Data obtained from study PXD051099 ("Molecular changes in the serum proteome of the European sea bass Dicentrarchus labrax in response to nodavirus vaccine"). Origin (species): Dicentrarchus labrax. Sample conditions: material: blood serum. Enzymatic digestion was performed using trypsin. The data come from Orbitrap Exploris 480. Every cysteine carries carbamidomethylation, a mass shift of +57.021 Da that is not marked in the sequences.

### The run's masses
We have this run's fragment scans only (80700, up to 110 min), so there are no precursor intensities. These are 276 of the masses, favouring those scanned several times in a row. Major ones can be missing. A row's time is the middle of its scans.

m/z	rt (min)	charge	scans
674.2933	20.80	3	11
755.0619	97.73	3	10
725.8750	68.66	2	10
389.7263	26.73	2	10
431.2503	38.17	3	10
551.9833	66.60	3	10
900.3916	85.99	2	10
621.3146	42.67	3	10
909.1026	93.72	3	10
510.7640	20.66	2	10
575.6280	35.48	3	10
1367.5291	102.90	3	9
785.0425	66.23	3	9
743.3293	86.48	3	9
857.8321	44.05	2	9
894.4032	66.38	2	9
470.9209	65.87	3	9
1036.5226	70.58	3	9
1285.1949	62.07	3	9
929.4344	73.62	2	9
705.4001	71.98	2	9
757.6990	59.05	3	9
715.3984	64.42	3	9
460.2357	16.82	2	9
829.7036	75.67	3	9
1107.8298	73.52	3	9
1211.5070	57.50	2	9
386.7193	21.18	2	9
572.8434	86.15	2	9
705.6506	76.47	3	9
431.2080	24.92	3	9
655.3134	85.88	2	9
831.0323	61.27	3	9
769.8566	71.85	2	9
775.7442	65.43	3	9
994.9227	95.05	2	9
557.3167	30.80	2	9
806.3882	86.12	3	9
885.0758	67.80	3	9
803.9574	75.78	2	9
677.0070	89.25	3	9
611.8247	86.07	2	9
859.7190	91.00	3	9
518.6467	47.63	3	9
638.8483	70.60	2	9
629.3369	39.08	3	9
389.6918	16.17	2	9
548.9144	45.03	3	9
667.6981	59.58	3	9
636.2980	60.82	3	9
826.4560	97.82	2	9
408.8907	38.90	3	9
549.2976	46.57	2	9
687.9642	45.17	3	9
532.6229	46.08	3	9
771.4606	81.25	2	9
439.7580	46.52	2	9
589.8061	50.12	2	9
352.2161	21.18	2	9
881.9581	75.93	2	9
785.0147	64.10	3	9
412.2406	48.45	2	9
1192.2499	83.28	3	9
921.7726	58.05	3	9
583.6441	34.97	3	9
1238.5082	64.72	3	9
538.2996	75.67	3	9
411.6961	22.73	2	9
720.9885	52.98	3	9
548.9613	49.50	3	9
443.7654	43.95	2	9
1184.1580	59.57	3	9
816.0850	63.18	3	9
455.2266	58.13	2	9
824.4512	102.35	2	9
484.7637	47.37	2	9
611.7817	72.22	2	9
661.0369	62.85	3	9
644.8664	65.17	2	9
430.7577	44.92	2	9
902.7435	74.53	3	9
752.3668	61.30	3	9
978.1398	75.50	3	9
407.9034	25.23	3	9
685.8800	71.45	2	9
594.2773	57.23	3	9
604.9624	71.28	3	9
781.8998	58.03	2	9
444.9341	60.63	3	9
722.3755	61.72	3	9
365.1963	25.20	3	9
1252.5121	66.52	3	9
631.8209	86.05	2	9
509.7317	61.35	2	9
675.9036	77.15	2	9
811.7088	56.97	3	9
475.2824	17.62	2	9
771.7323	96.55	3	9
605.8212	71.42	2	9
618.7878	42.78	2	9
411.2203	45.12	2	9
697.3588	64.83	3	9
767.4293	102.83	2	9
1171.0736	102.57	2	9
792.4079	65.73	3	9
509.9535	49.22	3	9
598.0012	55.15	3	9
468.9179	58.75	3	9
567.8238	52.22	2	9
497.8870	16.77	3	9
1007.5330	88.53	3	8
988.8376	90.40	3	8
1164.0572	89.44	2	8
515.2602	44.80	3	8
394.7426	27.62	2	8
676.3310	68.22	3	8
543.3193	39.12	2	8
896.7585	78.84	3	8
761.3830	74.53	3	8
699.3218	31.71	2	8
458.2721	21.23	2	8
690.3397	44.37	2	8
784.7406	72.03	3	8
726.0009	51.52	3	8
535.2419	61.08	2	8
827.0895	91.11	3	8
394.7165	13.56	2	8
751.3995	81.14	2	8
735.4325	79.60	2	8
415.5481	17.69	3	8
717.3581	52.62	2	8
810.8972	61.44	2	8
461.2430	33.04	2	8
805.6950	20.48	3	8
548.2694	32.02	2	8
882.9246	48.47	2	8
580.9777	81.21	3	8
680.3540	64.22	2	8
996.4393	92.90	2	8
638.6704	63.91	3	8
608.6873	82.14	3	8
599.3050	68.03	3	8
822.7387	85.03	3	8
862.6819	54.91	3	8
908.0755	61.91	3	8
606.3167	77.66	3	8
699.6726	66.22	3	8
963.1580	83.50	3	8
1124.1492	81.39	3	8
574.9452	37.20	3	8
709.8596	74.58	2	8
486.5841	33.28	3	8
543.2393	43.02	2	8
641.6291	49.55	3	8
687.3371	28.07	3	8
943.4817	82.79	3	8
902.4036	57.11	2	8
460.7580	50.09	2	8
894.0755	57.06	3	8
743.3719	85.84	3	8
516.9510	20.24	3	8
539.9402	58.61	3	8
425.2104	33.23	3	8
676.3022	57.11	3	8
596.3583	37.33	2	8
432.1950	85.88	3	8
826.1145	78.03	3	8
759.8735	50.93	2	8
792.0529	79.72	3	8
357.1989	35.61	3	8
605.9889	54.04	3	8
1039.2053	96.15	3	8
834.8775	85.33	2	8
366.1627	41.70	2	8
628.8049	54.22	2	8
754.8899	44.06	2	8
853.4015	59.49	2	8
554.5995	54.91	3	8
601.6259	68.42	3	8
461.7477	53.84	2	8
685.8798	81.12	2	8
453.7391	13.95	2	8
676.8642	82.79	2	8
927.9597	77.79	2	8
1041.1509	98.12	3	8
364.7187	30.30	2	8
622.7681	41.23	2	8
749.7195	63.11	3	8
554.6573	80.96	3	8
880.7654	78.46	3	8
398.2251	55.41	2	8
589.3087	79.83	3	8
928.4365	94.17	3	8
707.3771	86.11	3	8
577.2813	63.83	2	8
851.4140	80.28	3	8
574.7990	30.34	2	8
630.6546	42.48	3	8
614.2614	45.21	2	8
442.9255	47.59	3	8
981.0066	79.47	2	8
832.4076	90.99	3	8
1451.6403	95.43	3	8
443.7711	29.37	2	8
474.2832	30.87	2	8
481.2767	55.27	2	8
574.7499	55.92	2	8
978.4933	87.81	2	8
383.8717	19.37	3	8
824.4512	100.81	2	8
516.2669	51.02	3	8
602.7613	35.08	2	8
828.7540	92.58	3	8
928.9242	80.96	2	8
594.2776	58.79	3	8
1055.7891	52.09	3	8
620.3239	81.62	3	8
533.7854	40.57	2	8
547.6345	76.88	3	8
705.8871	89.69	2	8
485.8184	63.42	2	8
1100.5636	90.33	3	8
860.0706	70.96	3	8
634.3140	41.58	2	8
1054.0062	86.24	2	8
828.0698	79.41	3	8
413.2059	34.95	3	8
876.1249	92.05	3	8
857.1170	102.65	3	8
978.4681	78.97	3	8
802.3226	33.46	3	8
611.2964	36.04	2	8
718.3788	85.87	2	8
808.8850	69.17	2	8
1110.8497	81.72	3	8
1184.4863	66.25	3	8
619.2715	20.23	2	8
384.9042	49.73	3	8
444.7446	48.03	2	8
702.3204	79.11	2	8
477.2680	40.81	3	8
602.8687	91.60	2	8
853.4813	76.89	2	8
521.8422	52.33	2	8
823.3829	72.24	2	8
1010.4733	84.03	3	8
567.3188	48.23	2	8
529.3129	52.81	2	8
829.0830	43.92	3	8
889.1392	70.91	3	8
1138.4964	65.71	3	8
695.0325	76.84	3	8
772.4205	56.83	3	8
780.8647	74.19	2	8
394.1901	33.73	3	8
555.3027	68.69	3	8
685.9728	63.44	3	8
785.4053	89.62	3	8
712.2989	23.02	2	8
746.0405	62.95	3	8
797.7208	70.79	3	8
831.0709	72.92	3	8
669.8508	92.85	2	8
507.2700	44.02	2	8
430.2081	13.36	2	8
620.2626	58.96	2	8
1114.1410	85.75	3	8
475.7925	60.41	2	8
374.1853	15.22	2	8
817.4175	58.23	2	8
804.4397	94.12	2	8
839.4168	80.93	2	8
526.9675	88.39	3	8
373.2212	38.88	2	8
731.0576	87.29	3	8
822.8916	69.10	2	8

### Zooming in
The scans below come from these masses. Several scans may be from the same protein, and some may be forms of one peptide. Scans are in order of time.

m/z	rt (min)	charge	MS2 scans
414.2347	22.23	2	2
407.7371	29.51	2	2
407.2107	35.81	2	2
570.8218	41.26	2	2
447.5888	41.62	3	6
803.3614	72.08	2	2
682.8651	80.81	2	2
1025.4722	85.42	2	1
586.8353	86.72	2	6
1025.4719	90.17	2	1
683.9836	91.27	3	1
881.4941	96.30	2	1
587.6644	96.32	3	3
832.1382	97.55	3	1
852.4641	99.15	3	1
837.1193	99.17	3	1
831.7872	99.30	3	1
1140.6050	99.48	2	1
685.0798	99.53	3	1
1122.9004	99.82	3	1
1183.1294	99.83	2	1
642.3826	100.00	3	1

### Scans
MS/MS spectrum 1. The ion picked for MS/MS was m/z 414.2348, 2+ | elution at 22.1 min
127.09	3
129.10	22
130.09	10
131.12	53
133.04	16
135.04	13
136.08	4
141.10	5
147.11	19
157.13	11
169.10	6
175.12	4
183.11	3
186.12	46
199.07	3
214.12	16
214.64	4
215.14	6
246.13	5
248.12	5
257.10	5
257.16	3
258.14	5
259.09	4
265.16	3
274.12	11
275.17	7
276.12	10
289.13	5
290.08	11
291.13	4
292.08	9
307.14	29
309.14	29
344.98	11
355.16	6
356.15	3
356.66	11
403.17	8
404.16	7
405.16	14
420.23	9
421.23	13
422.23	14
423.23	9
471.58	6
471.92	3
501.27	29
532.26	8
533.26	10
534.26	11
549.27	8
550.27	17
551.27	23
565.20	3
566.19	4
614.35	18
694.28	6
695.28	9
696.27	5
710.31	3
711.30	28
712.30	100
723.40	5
Fragment ions: {"y1": 147.11, "y2": 275.17, "y4": 501.27, "y5": 614.35, "b2": 214.12, "y1-H2O": 129.10, "y1-NH3": 130.09, "y2-H2O": 257.16, "y2-NH3": 258.14, "a2": 186.12}
Hits: {"NVLPEQK": 0.90}

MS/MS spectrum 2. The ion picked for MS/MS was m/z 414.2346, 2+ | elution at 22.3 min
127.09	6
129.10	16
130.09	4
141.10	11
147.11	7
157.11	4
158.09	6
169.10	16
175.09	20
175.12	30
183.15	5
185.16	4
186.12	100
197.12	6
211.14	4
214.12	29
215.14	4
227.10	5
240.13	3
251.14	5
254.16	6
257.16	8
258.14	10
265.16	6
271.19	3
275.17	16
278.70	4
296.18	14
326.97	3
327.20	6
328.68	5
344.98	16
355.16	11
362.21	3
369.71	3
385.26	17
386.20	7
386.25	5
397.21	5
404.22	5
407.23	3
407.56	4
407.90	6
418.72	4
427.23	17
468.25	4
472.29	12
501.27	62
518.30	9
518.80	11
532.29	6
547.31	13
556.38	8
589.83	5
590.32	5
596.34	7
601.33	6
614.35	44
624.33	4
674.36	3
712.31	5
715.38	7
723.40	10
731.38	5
Same precursor as scan 1 and at about the same time. Recurring here: that scan's b2, y1, y2, y4 and y5.
Fragment ions: {"y1": 147.11, "y2": 275.17, "y3": 404.22, "y4": 501.27, "y4^2+": 251.14, "y5": 614.35, "b2": 214.12, "b3": 327.20, "y1-H2O": 129.10, "y1-NH3": 130.09, "y2-H2O": 257.16, "y2-NH3": 258.14, "y3-H2O": 386.20, "y5-H2O": 596.34, "b4-NH3": 407.23, "a2": 186.12, "int(LP-CO)": 183.15, "int(LP)": 211.14, "int(PE)": 227.10, "int(PEQ)": 355.16, "int(LPEQ)": 468.25}
Hits: {"NVLPEQK": 0.98}

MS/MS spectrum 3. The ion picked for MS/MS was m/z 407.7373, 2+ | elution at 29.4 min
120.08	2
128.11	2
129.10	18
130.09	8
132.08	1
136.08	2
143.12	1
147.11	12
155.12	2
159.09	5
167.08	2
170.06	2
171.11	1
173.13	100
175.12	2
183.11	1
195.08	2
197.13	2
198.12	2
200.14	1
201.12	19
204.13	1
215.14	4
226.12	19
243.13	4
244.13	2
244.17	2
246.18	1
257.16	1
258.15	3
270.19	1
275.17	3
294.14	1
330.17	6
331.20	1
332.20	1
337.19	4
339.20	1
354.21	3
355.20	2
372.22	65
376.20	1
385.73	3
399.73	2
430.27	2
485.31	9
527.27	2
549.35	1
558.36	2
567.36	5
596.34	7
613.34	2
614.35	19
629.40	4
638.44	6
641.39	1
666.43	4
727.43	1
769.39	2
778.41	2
Fragment ions: {"y1": 147.11, "y2": 275.17, "y3": 372.22, "y4": 485.31, "y5": 614.35, "y6": 727.43, "b2": 201.12, "b3": 330.17, "y1-H2O": 129.10, "y1-NH3": 130.09, "y2-H2O": 257.16, "y2-NH3": 258.15, "y3-H2O": 354.21, "y3-NH3": 355.20, "y5-H2O": 596.34, "b2-H2O": 183.11, "a2": 173.13, "int(PQ-CO)": 198.12, "int(LE-CO)": 215.14, "int(PQ)": 226.12, "int(LE)": 243.13, "int(IPQ)": 339.20}
Hits: {"SLEIPQK": 0.95}

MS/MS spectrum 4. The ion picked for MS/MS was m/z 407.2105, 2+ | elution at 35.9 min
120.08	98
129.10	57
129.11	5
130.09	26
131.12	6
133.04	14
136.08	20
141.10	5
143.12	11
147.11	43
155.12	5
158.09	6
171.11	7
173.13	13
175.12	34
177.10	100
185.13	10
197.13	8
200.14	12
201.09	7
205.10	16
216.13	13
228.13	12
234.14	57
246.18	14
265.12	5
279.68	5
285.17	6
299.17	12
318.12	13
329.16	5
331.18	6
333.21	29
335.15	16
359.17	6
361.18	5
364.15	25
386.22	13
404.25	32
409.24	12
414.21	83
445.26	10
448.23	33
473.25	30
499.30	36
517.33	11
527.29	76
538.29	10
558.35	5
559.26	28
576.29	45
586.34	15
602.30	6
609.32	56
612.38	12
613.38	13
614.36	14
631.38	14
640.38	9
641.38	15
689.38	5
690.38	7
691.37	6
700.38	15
Fragment ions: {"y1": 147.11, "y2": 246.18, "y3": 409.24, "y4": 538.29, "y5": 609.32, "b2": 205.10, "y1-H2O": 129.10, "y1-NH3": 130.09, "a2": 177.10, "int(AEY)": 364.15, "imm. F": 120.08, "imm. Y": 136.08}
Hits: {"GFAEYVK": 0.98}
Probable co-eluting peptide: KVMGGINLAVSK/3 at m/z 406.24, with y2 234.14, y3 333.21, y4 404.25, b5 473.25, y5 517.33, b6 586.34, y6 631.38, b7 700.38

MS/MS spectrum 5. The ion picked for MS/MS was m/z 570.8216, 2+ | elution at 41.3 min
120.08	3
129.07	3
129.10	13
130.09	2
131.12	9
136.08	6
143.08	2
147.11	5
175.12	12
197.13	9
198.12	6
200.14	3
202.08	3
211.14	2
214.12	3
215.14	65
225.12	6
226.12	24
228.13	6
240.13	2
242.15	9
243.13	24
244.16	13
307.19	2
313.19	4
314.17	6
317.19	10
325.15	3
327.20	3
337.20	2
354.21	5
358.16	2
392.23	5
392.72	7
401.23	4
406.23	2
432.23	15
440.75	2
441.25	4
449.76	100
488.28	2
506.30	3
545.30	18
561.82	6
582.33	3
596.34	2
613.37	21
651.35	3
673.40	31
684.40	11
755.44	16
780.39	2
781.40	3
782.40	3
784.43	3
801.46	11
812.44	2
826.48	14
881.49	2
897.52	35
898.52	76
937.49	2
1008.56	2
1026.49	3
Fragment ions: {"y1": 175.12, "y3": 317.19, "y5": 545.30, "y6": 673.40, "y6^2+": 337.20, "y7": 801.46, "y7^2+": 401.23, "y8": 898.52, "y8^2+": 449.76, "y9^2+": 506.30, "b2": 243.13, "b5": 596.34, "y7-NH3": 784.43, "y7-H2O^2+": 392.23, "y7-NH3^2+": 392.72, "y8-H2O^2+": 440.75, "y8-NH3^2+": 441.25, "b2-H2O": 225.12, "a2": 215.14, "parent-H2O^2+": 561.82, "int(AA)": 143.08, "int(PQ-CO)": 198.12, "int(IP)": 211.14, "int(PQ)": 226.12, "int(PQK)": 354.21, "int(PQKLD)": 582.33}
Hits: {"EIPQKLDAAR": 0.99}

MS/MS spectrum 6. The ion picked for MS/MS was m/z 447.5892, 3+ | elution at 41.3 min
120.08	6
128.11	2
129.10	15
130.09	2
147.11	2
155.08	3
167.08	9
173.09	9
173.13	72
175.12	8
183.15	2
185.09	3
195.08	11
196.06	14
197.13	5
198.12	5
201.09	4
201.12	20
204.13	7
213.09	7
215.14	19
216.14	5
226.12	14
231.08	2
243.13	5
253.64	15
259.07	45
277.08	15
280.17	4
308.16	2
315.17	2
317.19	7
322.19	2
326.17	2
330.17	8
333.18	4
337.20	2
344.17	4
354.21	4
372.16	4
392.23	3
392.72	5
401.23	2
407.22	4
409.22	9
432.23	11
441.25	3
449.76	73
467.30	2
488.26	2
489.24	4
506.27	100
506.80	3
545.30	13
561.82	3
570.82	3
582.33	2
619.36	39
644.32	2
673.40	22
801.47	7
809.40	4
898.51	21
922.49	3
Compared with scan 5, the neutral mass is about 200.12 Da heavier. The peaks in common include scan 5's y1, y3, y5, y6, y7^2+, y8 and y8^2+.
Fragment ions: {"y1": 175.12, "y3": 317.19, "y5": 545.30, "y6": 673.40, "y7^2+": 401.23, "y8": 898.51, "y8^2+": 449.76, "y10^2+": 570.82, "b2": 201.12, "b3": 330.17, "y7-H2O^2+": 392.23, "y7-NH3^2+": 392.72, "y8-NH3^2+": 441.25, "y10-H2O^2+": 561.82, "a2": 173.13, "int(PQK)": 354.21, "int(IPQK)": 467.30, "int(PQKLD)": 582.33}
Hits: {"SLEIPQKLDAAR": 0.99}
Probable co-eluting peptide: AESKIDFTLEGK/3 at m/z 446.57, with y1 147.11, b2 201.09, y2 204.13, y3 333.18, b6 644.32, y7 809.40, y8 922.49

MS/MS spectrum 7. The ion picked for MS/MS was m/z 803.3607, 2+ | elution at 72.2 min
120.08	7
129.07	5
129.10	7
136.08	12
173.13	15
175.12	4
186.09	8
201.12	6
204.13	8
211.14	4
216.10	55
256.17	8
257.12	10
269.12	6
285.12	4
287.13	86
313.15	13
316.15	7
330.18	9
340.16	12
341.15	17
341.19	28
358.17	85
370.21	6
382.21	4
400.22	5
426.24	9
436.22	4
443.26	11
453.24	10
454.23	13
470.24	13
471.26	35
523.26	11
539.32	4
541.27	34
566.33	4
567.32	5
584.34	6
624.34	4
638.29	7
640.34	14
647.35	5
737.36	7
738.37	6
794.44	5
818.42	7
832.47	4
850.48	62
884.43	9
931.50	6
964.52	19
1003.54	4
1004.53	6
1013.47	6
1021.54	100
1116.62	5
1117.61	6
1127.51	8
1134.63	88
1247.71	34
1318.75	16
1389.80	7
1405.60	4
Fragment ions: {"y1": 175.12, "y4": 523.26, "y5": 638.29, "y6": 737.36, "y7": 884.43, "y8": 1013.47, "y9": 1127.51, "y11": 1405.60, "b2": 201.12, "b3": 316.15, "a2": 173.13, "imm. F": 120.08, "imm. Y": 136.08}
Hits: {"SLDYNEFVDYANR": 0.90}

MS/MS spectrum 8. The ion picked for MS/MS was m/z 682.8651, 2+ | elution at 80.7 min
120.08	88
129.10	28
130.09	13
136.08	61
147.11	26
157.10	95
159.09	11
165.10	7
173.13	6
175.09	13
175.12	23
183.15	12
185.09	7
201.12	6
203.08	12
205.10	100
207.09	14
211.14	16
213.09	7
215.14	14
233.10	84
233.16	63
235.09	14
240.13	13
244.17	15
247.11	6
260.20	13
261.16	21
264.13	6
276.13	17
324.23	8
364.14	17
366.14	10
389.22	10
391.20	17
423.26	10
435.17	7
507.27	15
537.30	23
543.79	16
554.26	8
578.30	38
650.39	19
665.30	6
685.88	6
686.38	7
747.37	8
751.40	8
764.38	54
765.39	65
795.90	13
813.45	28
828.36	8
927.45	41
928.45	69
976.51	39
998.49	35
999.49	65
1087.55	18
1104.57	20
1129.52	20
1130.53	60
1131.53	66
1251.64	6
Fragment ions: {"y1": 147.11, "y2": 260.20, "y3": 423.26, "y4": 537.30, "y5": 650.39, "y6": 813.45, "y7": 976.51, "y8": 1104.57, "y9": 1251.64, "b2": 261.16, "b3": 389.22, "y1-H2O": 129.10, "y1-NH3": 130.09, "y8-NH3": 1087.55, "a2": 233.16, "int(YIN)": 391.20, "int(YYIN)": 554.26, "imm. F": 120.08, "imm. Y": 136.08}
Hits: {"LFQYYINYLK": 0.99}
Probable co-eluting peptide: TMMAYWANFAR/2 at m/z 681.31, with y1 175.12, b2 233.10, b3 364.14, b4 435.17, y4 507.27, y5 578.30, y6 764.38, y7 927.45, y8 998.49, y9 1129.52

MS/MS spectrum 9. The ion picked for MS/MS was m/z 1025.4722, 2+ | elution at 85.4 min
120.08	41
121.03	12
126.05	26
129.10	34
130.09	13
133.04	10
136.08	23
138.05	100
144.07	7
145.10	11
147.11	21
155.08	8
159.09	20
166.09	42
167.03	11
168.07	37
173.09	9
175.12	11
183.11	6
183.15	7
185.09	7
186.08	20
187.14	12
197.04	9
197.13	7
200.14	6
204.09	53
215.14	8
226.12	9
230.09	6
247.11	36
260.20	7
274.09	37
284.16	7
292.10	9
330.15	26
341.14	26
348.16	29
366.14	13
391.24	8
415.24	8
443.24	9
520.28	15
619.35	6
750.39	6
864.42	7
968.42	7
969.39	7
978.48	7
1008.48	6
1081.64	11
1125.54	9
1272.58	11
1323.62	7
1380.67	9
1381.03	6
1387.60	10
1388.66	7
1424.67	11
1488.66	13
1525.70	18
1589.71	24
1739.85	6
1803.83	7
Fragment ions: {"y1": 147.11, "y2": 260.20, "y3": 391.24, "y4": 520.28, "y5": 619.35, "y6": 750.39, "y7": 864.42, "y8": 978.48, "y9": 1125.54, "y10": 1272.58, "y11": 1387.60, "y12": 1488.66, "y13": 1589.71, "y15": 1803.83, "b2": 247.11, "b3": 348.16, "y1-H2O": 129.10, "y1-NH3": 130.09, "y13-CH4SO": 1525.70, "b2-CH4SO": 183.11, "b3-CH4SO": 284.16, "b3-H2O": 330.15, "b4-H2O": 443.24, "b9-CH4SO": 1008.48, "imm. F": 120.08}
Hits: {"VM[Oxidation]TITTDM[Oxidation]FNNMVEMIK": 0.99}

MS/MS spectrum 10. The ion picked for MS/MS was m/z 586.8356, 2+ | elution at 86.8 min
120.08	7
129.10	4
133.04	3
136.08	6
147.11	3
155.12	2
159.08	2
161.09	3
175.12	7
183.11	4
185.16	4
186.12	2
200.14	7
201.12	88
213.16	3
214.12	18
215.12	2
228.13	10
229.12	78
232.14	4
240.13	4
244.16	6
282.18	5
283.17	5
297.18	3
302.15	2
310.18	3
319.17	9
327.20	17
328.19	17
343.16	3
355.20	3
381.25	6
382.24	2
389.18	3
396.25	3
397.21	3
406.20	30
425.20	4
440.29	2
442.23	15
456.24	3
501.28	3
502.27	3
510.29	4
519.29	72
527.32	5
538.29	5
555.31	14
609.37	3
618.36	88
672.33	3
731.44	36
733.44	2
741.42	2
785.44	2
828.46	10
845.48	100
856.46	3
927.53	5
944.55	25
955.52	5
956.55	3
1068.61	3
Fragment ions: {"y1": 175.12, "y2": 232.14, "y3": 319.17, "y4": 406.20, "y5": 519.29, "y6": 618.36, "y7": 731.44, "y8": 845.48, "y9": 944.55, "b2": 229.12, "b3": 328.19, "b4": 442.23, "b5": 555.31, "y3-NH3": 302.15, "y4-NH3": 389.18, "y5-H2O": 501.28, "y5-NH3": 502.27, "y8-NH3": 828.46, "y9-NH3": 927.53, "b3-H2O": 310.18, "b4-NH3": 425.20, "b5-NH3": 538.29, "a2": 201.12, "a5": 527.32, "int(LV-CO)": 185.16, "int(VN-CO)": 186.12, "int(NL-CO)": 200.14, "int(LV)": 213.16, "int(VN)": 214.12, "int(NL)": 228.13, "int(LVN)": 327.20, "int(LVNL)": 440.29}
Hits: {"DLVNLVLSSGR": 0.99}

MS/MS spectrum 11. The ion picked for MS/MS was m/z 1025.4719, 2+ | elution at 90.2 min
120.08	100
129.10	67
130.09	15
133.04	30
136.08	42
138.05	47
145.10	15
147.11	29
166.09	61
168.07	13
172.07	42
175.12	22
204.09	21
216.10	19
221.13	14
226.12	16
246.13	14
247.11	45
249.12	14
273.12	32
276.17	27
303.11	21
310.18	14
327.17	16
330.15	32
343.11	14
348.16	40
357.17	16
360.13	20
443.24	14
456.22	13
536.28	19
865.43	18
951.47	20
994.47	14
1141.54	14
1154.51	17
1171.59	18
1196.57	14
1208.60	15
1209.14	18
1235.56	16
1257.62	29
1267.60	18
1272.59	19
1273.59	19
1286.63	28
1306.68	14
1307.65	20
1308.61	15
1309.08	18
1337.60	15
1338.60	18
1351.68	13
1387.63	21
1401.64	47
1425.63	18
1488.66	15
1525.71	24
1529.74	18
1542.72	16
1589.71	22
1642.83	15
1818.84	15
Same precursor as scan 9, but 5 min later. A modification may sit on another residue here, which would move the fragments between the two sites. Shared peaks include that scan's b2, b3, y1, y10, y11, y12 and y13.
Fragment ions: {"y1": 147.11, "y4": 536.28, "y8": 994.47, "y9": 1141.54, "y10": 1272.59, "y11": 1387.63, "y12": 1488.66, "y13": 1589.71, "b2": 247.11, "b3": 348.16, "y1-H2O": 129.10, "y1-NH3": 130.09, "y13-CH4SO": 1525.71, "b3-H2O": 330.15, "b4-H2O": 443.24, "int(NNM)": 360.13, "imm. F": 120.08, "y10 isotope": 1273.59}
Hits: {"VM[Oxidation]TITTDMFNNMVEM[Oxidation]IK": 0.95}

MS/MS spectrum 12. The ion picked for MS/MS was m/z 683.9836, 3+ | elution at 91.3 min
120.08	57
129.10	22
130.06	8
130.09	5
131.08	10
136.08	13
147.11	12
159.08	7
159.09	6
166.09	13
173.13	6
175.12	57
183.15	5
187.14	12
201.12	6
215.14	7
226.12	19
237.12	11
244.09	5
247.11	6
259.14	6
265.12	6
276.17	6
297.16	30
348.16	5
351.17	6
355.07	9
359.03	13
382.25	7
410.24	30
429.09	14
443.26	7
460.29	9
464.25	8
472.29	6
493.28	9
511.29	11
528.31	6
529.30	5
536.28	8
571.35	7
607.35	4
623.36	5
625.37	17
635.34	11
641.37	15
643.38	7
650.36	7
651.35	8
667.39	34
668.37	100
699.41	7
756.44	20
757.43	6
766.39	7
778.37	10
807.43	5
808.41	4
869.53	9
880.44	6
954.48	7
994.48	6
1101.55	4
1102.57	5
The same neutral mass as scan 11, in a different charge state. Shared peaks include scan 11's b2, b3, y1, y4 and y8.
Fragment ions: {"y1": 147.11, "y4": 536.28, "y5": 635.34, "y6": 766.39, "y7": 880.44, "y8": 994.48, "b2": 247.11, "b3": 348.16, "b7": 778.37, "y1-H2O": 129.10, "y1-NH3": 130.09, "y5-CH4SO": 571.35, "imm. F": 120.08}
Hits: {"VM[Oxidation]TITTDMFNNMVEM[Oxidation]IK": 0.98}

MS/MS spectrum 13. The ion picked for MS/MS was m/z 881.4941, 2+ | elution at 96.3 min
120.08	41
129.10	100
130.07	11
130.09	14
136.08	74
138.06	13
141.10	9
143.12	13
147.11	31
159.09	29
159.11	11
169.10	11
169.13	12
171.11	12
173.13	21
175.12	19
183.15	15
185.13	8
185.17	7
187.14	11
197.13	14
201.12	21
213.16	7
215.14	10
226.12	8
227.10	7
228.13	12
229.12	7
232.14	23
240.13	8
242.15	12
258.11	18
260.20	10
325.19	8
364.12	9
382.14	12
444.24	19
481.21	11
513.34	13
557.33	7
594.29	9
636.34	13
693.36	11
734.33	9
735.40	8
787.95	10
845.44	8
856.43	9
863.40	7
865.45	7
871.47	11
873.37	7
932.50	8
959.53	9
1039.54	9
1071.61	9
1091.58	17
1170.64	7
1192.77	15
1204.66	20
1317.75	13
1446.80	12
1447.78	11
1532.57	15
Fragment ions: {"y1": 147.11, "y2": 260.20, "y5": 636.34, "y6": 735.40, "y9": 1091.58, "y10": 1204.66, "y11": 1317.75, "y12": 1446.80, "y13^2+": 787.95, "b4": 444.24, "b5": 557.33, "y1-H2O": 129.10, "y1-NH3": 130.09, "y8-NH3": 959.53, "b2-H2O": 169.10, "a2": 159.11, "imm. F": 120.08}
Hits: {"SVKEIIDQLVFDNLK picked at isotope +1": 0.99}

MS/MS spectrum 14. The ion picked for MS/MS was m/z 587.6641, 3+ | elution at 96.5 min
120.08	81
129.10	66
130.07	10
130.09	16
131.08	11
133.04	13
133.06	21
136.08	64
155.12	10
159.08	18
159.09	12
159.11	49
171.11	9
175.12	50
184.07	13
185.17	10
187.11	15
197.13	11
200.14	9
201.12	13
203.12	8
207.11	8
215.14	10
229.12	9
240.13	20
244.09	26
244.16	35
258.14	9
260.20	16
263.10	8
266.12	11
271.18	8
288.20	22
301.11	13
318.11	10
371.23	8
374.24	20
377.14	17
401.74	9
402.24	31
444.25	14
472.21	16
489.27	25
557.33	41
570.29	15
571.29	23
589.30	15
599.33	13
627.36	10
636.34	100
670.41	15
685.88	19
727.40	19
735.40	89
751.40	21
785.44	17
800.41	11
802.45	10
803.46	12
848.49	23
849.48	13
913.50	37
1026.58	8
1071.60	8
Fragment ions: {"y2": 260.20, "y3": 374.24, "y4": 489.27, "y5": 636.34, "y6": 735.40, "y7": 848.49, "b2": 187.11, "b4": 444.25, "b5": 557.33, "b6": 670.41, "b7": 785.44, "b8": 913.50, "b9": 1026.58, "b13^2+": 751.40, "y1-H2O": 129.10, "y1-NH3": 130.09, "a2": 159.11, "int(ID-CO)": 201.12, "int(ID)": 229.12, "int(KE-H2O)": 240.13, "int(DQ)": 244.09, "int(KE)": 258.14, "int(FD)": 263.10, "int(KEI)": 371.23, "int(FDN)": 377.14, "imm. F": 120.08}
Hits: {"SVKEIIDQLVFDNLK": 0.99}

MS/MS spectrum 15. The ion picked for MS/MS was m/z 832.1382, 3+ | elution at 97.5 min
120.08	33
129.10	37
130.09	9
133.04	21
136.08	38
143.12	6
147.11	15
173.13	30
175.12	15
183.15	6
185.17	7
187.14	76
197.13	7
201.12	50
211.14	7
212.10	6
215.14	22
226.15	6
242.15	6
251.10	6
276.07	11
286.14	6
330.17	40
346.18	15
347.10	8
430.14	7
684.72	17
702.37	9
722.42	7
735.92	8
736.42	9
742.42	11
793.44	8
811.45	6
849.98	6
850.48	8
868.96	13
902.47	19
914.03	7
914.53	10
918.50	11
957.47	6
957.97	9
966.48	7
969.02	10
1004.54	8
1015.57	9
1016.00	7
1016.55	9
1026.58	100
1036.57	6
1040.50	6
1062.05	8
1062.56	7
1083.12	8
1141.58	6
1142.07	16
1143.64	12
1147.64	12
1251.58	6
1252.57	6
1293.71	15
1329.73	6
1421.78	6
Against scan 6, the neutral mass is about 1153.65 Da heavier. The peaks in common include that scan's b2, b3 and y1. Shifted by that mass, divided by the ion's charge: that scan's y8^2+ to 1026.58 (y19^2+ here), y10^2+ to 1147.64 (y21^2+ here).
Fragment ions: {"y1": 175.12, "y14^2+": 735.92, "y15^2+": 793.44, "y16^2+": 849.98, "y17^2+": 914.03, "y19^2+": 1026.58, "y20^2+": 1083.12, "y20^3+": 722.42, "y21^2+": 1147.64, "b2": 201.12, "b3": 330.17, "a2": 173.13, "y14^2+ isotope": 736.42, "y16^2+ isotope": 850.48, "y17^2+ isotope": 914.53}
Hits: {"SLEIPQKLDAARDLVNLVLSSGR": 0.90}
Probable co-eluting peptide: YSLVVQGNACASVQISLHYNIR/3 at m/z 831.43, with b2 251.10, y5 702.37, y8 1015.57, y9 1143.64, y11 1329.73

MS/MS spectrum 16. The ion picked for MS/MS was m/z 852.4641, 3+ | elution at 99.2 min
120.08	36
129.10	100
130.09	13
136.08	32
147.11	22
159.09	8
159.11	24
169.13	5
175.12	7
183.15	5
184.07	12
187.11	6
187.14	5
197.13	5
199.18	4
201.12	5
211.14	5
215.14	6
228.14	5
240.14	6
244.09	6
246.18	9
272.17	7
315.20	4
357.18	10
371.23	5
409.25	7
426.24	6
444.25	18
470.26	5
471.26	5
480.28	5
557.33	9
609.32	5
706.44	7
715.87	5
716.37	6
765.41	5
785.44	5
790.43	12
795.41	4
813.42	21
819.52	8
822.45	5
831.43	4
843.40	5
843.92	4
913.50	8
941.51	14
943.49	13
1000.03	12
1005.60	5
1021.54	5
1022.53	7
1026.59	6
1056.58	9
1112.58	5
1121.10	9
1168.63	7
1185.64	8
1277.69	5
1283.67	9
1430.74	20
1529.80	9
Compared with scan 14, this peptide measures about 794.40 Da heavier. Recurring here: that scan's b2, b4, b5, b7, b8 and b9. Shifted by that mass: that scan's y3 to 1168.63 (y10 here), y4 to 1283.67 (y11 here), y5 to 1430.74 (y12 here), y6 to 1529.80 (y13 here).
Fragment ions: {"y1": 147.11, "y2": 246.18, "y3": 409.25, "y5": 609.32, "y7": 813.42, "y8": 941.51, "y8^2+": 471.26, "y10": 1168.63, "y11": 1283.67, "y12": 1430.74, "y12^2+": 715.87, "y13": 1529.80, "y13^2+": 765.41, "y16^2+": 943.49, "y17^2+": 1000.03, "y18^2+": 1056.58, "y19^2+": 1121.10, "y20^3+": 790.43, "b2": 187.11, "b3": 315.20, "b4": 444.25, "b5": 557.33, "b7": 785.44, "b8": 913.50, "b9": 1026.59, "y1-H2O": 129.10, "y1-NH3": 130.09, "y7-H2O": 795.41, "y19-NH3^2+": 1112.58, "b4-H2O": 426.24, "a2": 159.11, "int(NL)": 228.14, "int(DQ)": 244.09, "int(IDQ)": 357.18, "int(KEI)": 371.23, "int(IIDQ)": 470.26, "imm. F": 120.08, "imm. Y": 136.08, "y12^2+ isotope": 716.37}
Hits: {"SVKEIIDQLVFDNLKGFAEYVK": 0.99}

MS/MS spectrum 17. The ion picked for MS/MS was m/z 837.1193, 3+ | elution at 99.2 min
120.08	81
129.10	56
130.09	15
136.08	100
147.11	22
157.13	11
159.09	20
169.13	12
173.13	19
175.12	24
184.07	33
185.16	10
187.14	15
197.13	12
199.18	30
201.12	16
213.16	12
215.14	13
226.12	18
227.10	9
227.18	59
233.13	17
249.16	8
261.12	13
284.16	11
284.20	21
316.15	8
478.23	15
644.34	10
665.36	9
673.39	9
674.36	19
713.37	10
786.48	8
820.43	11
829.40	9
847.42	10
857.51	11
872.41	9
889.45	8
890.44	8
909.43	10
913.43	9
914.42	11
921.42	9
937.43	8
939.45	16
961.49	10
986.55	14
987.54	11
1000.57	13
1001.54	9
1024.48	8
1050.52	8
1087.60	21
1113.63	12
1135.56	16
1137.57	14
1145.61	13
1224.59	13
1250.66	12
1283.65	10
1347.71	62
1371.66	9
Fragment ions: {"y1": 147.11, "y4": 478.23, "y11": 1283.65, "b10": 1113.63, "y1-H2O": 129.10, "y1-NH3": 130.09, "y8-NH3": 921.42, "y14-NH3^2+": 820.43, "imm. F": 120.08}
Hits: {"KAELNLPSFIIPFTDFVVPSM[Oxidation]K": 0.60}
Probable co-eluting peptide: ILVPYTEALQAWLR/2 at m/z 836.97, with y1 175.12, b2 227.18, b9 1000.57, y9 1087.60, y10 1250.66, y11 1347.71

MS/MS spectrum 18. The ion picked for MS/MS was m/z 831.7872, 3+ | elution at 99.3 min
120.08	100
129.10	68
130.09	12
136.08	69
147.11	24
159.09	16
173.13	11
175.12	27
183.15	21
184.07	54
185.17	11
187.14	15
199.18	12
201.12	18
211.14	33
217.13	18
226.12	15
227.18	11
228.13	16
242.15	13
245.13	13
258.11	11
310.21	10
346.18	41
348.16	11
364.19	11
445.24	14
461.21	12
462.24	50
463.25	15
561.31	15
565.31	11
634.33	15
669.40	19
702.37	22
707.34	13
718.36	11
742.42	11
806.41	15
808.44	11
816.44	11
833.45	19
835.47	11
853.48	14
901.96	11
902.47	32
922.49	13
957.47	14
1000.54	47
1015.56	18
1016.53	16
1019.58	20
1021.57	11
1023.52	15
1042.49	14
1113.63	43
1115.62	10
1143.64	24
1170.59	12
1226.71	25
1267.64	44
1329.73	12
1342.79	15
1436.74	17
Fragment ions: {"y1": 147.11, "y4": 462.24, "y5": 561.31, "y9": 1023.52, "y10": 1170.59, "y11": 1267.64, "y11^2+": 634.33, "b6": 669.40, "b8": 853.48, "b9": 1000.54, "b10": 1113.63, "b11": 1226.71, "y1-H2O": 129.10, "y1-NH3": 130.09, "y3-NH3": 348.16, "b8-H2O": 835.47, "int(PFT)": 346.18, "int(LPSF)": 445.24, "int(PFTD)": 461.21, "int(PFTDFV)": 707.34, "imm. F": 120.08}
Hits: {"KAELNLPSFIIPFTDFVVPSMK": 0.99}

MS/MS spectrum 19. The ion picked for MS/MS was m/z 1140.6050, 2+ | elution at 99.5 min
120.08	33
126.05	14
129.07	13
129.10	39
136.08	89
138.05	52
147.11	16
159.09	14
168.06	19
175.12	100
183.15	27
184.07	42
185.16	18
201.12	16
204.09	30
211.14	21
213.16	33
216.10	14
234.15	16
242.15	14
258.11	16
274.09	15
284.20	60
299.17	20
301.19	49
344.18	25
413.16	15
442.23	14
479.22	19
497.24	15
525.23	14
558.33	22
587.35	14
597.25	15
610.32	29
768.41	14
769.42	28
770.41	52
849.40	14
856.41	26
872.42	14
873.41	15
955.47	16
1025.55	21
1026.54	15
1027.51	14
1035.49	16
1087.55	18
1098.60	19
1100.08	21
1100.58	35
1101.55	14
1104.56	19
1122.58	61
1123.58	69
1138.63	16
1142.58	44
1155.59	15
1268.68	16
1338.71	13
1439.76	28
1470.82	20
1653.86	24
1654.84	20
Fragment ions: {"y1": 147.11, "y2": 234.15, "y9": 1025.55, "y10": 1138.63, "y12": 1338.71, "y13": 1439.76, "y15": 1653.86, "b3": 299.17, "y1-H2O": 129.10, "b5-NH3": 497.24, "b6-NH3": 610.32, "imm. Y": 136.08}
Hits: {"QGITNIDVTAEITSYLDLVSK": 0.90}

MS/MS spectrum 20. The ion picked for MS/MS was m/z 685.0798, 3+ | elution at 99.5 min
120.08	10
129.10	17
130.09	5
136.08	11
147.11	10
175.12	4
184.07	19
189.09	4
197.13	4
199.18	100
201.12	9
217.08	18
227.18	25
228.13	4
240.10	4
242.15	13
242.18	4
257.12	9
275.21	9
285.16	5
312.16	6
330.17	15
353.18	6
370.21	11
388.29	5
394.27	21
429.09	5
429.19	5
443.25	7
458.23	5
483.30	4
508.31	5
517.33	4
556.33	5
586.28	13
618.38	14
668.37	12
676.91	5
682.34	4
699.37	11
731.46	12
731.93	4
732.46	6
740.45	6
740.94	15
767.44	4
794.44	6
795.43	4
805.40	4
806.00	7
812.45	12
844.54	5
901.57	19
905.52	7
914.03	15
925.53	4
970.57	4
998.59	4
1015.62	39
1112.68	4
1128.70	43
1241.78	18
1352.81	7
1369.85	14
Fragment ions: {"y1": 147.11, "y2": 275.21, "y3": 388.29, "y4": 517.33, "y5": 618.38, "y6": 731.46, "y7": 844.54, "y8": 901.57, "y9": 1015.62, "y9^2+": 508.31, "y10": 1128.70, "y11": 1241.78, "y12": 1369.85, "y14^2+": 806.00, "y16^2+": 914.03, "y17^2+": 970.57, "b2": 227.18, "b4": 443.25, "b5": 556.33, "b7": 812.45, "b8": 925.53, "y1-H2O": 129.10, "y1-NH3": 130.09, "y9-NH3": 998.59, "y12-NH3": 1352.81, "y12-NH3^2+": 676.91, "y13-H2O^2+": 740.45, "y13-NH3^2+": 740.94, "y16-NH3^2+": 905.52, "b7-H2O": 794.44, "b7-NH3": 795.43, "a2": 199.18, "int(SE-CO)": 189.09, "int(IS)": 201.12, "int(SE)": 217.08, "int(IN)": 228.13, "int(IQ)": 242.15, "int(QQ)": 257.12, "int(ING)": 285.16, "int(ISE-H2O)": 312.16, "int(ISE)": 330.17, "int(IQQ)": 370.21, "int(SEIQ)": 458.23, "int(IQQI)": 483.30}
Hits: {"IISEIQQIINGLITELKK": 0.99}

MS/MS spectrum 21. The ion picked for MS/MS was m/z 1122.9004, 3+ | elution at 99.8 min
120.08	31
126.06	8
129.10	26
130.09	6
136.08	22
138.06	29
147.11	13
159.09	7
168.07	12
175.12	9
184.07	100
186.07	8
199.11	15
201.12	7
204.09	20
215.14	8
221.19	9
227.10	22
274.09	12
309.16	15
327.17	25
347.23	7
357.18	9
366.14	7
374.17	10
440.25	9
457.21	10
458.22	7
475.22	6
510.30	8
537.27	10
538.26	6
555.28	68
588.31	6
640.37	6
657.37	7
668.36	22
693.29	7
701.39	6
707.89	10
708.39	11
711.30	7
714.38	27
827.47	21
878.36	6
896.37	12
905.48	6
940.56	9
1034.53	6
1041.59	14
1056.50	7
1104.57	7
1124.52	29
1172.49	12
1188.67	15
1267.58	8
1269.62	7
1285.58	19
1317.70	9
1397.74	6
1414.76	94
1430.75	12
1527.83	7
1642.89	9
Fragment ions: {"y1": 147.11, "y3": 347.23, "y4": 510.30, "y5": 657.37, "y6": 714.38, "y7": 827.47, "y8": 940.56, "y9": 1041.59, "y10": 1188.67, "y11": 1317.70, "y12": 1414.76, "y12^2+": 707.89, "y13": 1527.83, "y14": 1642.89, "b6": 711.30, "b8": 896.37, "b10": 1172.49, "b11": 1285.58, "y1-H2O": 129.10, "y1-NH3": 130.09, "y12-NH3": 1397.74, "b6-H2O": 693.29, "b8-H2O": 878.36, "b11-H2O": 1267.58, "int(PTQ-H2O)": 309.16, "int(PTQ)": 327.17, "int(QLD)": 357.18, "int(PEF)": 374.17, "int(PTQLD)": 555.28, "int(PEFTI)": 588.31, "int(PTQLDI)": 668.36, "int(PEFTIL)": 701.39, "imm. F": 120.08, "imm. Y": 136.08, "y12^2+ isotope": 708.39}
Hits: {"FSM[Oxidation]DTLGQFEIPTQLDIPEFTILGFYTVK": 0.99}

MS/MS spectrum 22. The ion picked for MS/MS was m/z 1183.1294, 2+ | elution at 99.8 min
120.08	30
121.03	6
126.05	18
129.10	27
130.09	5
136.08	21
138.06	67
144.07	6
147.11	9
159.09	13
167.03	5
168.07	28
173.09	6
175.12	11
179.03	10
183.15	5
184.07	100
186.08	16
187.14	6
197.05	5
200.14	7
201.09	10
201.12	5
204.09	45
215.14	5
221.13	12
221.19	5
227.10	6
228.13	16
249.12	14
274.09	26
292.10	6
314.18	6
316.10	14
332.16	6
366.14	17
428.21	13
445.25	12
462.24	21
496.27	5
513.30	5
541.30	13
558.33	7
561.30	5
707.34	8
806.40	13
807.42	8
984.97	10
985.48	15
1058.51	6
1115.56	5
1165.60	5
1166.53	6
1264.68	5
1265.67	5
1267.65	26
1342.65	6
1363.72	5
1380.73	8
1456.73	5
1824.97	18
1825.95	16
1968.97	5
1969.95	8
Against scan 18, this peptide measures about 128.10 Da lighter. Recurring here: that scan's y1, y4, y5 and y11. Shifted by that mass: that scan's b6 to 541.30 (b5 here).
Fragment ions: {"y1": 147.11, "y4": 462.24, "y5": 561.30, "y11": 1267.65, "y12": 1380.73, "y16": 1824.97, "b2": 201.09, "b4": 428.21, "b5": 541.30, "y1-H2O": 129.10, "y1-NH3": 130.09, "a2": 173.09, "a5": 513.30, "imm. F": 120.08}
Hits: {"AELNLPSFIIPFTDFVVPSMK": 0.90}

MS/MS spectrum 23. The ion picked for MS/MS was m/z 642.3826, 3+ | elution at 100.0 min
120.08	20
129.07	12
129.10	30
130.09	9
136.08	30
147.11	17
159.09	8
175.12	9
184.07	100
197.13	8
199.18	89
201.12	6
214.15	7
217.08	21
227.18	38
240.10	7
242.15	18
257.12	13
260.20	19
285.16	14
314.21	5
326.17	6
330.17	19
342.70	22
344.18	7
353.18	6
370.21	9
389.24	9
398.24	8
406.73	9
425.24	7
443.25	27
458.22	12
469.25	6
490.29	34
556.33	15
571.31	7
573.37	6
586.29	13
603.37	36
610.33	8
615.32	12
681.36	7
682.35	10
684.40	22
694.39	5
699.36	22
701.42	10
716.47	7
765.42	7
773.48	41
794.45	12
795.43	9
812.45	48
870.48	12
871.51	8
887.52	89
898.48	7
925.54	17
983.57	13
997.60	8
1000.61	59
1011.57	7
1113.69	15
Against scan 20, this peptide measures about 128.09 Da lighter. The peaks in common include that scan's b2, b4, b5, b7, b8 and y1. Moved by the same mass: that scan's y3 to 260.20 (y2 here), y4 to 389.24 (y3 here), y5 to 490.29 (y4 here), y6 to 603.37 (y5 here), y8 to 773.48 (y7 here).
Fragment ions: {"y1": 147.11, "y2": 260.20, "y3": 389.24, "y4": 490.29, "y5": 603.37, "y7": 773.48, "y8": 887.52, "y9": 1000.61, "y10": 1113.69, "b2": 227.18, "b3": 314.21, "b4": 443.25, "b5": 556.33, "b6": 684.40, "b7": 812.45, "b8": 925.54, "y1-H2O": 129.10, "y1-NH3": 130.09, "y8-NH3": 870.48, "y9-NH3": 983.57, "b4-H2O": 425.24, "b7-H2O": 794.45, "b7-NH3": 795.43, "a2": 199.18, "int(IS)": 201.12, "int(IQ-CO)": 214.15, "int(SE)": 217.08, "int(IQ)": 242.15, "int(QQ)": 257.12, "int(ING)": 285.16, "int(ITE-H2O)": 326.17, "int(ISE)": 330.17, "int(ITE)": 344.18, "int(IQQ)": 370.21, "int(IING)": 398.24, "int(SEIQ)": 458.22}
Hits: {"IISEIQQIINGLITELK": 0.99}

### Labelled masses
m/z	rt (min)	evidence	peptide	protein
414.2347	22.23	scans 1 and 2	NVLPEQK	apobb.1
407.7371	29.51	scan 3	SLEIPQK	apobb.1
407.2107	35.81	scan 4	GFAEYVK	apobb.1
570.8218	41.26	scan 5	EIPQKLDAAR	apobb.1
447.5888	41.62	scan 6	SLEIPQKLDAAR	apobb.1
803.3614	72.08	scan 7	SLDYNEFVDYANR	apobb.1
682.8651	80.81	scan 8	LFQYYINYLK	apobb.1
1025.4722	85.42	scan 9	VM[Oxidation]TITTDM[Oxidation]FNNMVEMIK	apobb.1
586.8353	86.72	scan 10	DLVNLVLSSGR	apobb.1
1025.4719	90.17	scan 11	VM[Oxidation]TITTDMFNNMVEM[Oxidation]IK	apobb.1
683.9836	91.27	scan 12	VM[Oxidation]TITTDMFNNMVEM[Oxidation]IK	apobb.1
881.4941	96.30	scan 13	SVKEIIDQLVFDNLK picked at isotope +1	apobb.1
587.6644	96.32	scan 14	SVKEIIDQLVFDNLK	apobb.1
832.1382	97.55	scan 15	SLEIPQKLDAARDLVNLVLSSGR	apobb.1
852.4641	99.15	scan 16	SVKEIIDQLVFDNLKGFAEYVK	apobb.1
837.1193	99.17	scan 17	KAELNLPSFIIPFTDFVVPSM[Oxidation]K (uncertain)	apobb.1, if the peptide is right
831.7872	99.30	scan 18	KAELNLPSFIIPFTDFVVPSMK	apobb.1
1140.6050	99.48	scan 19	QGITNIDVTAEITSYLDLVSK	apobb.1
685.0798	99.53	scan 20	IISEIQQIINGLITELKK	apobb.1
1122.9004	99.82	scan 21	FSM[Oxidation]DTLGQFEIPTQLDIPEFTILGFYTVK	apobb.1
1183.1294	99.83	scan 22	AELNLPSFIIPFTDFVVPSMK	apobb.1
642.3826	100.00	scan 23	IISEIQQIINGLITELK	apobb.1

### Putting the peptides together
- Scans 1, 2, 3, 4, 5, 6, 7, 8, 9, 10, 11, 12, 13, 14, 15, 16, 18, 19, 20, 21, 22 and 23: 18 peptides of Vitellogenin domain-containing protein (apobb.1, A0A8C4GX89). These scans cover residues 2249-2258, 2282-2294, 2309-2331, 2348-2390 and 2395-2486 of its 3807 residues. Scan 17 may belong here too.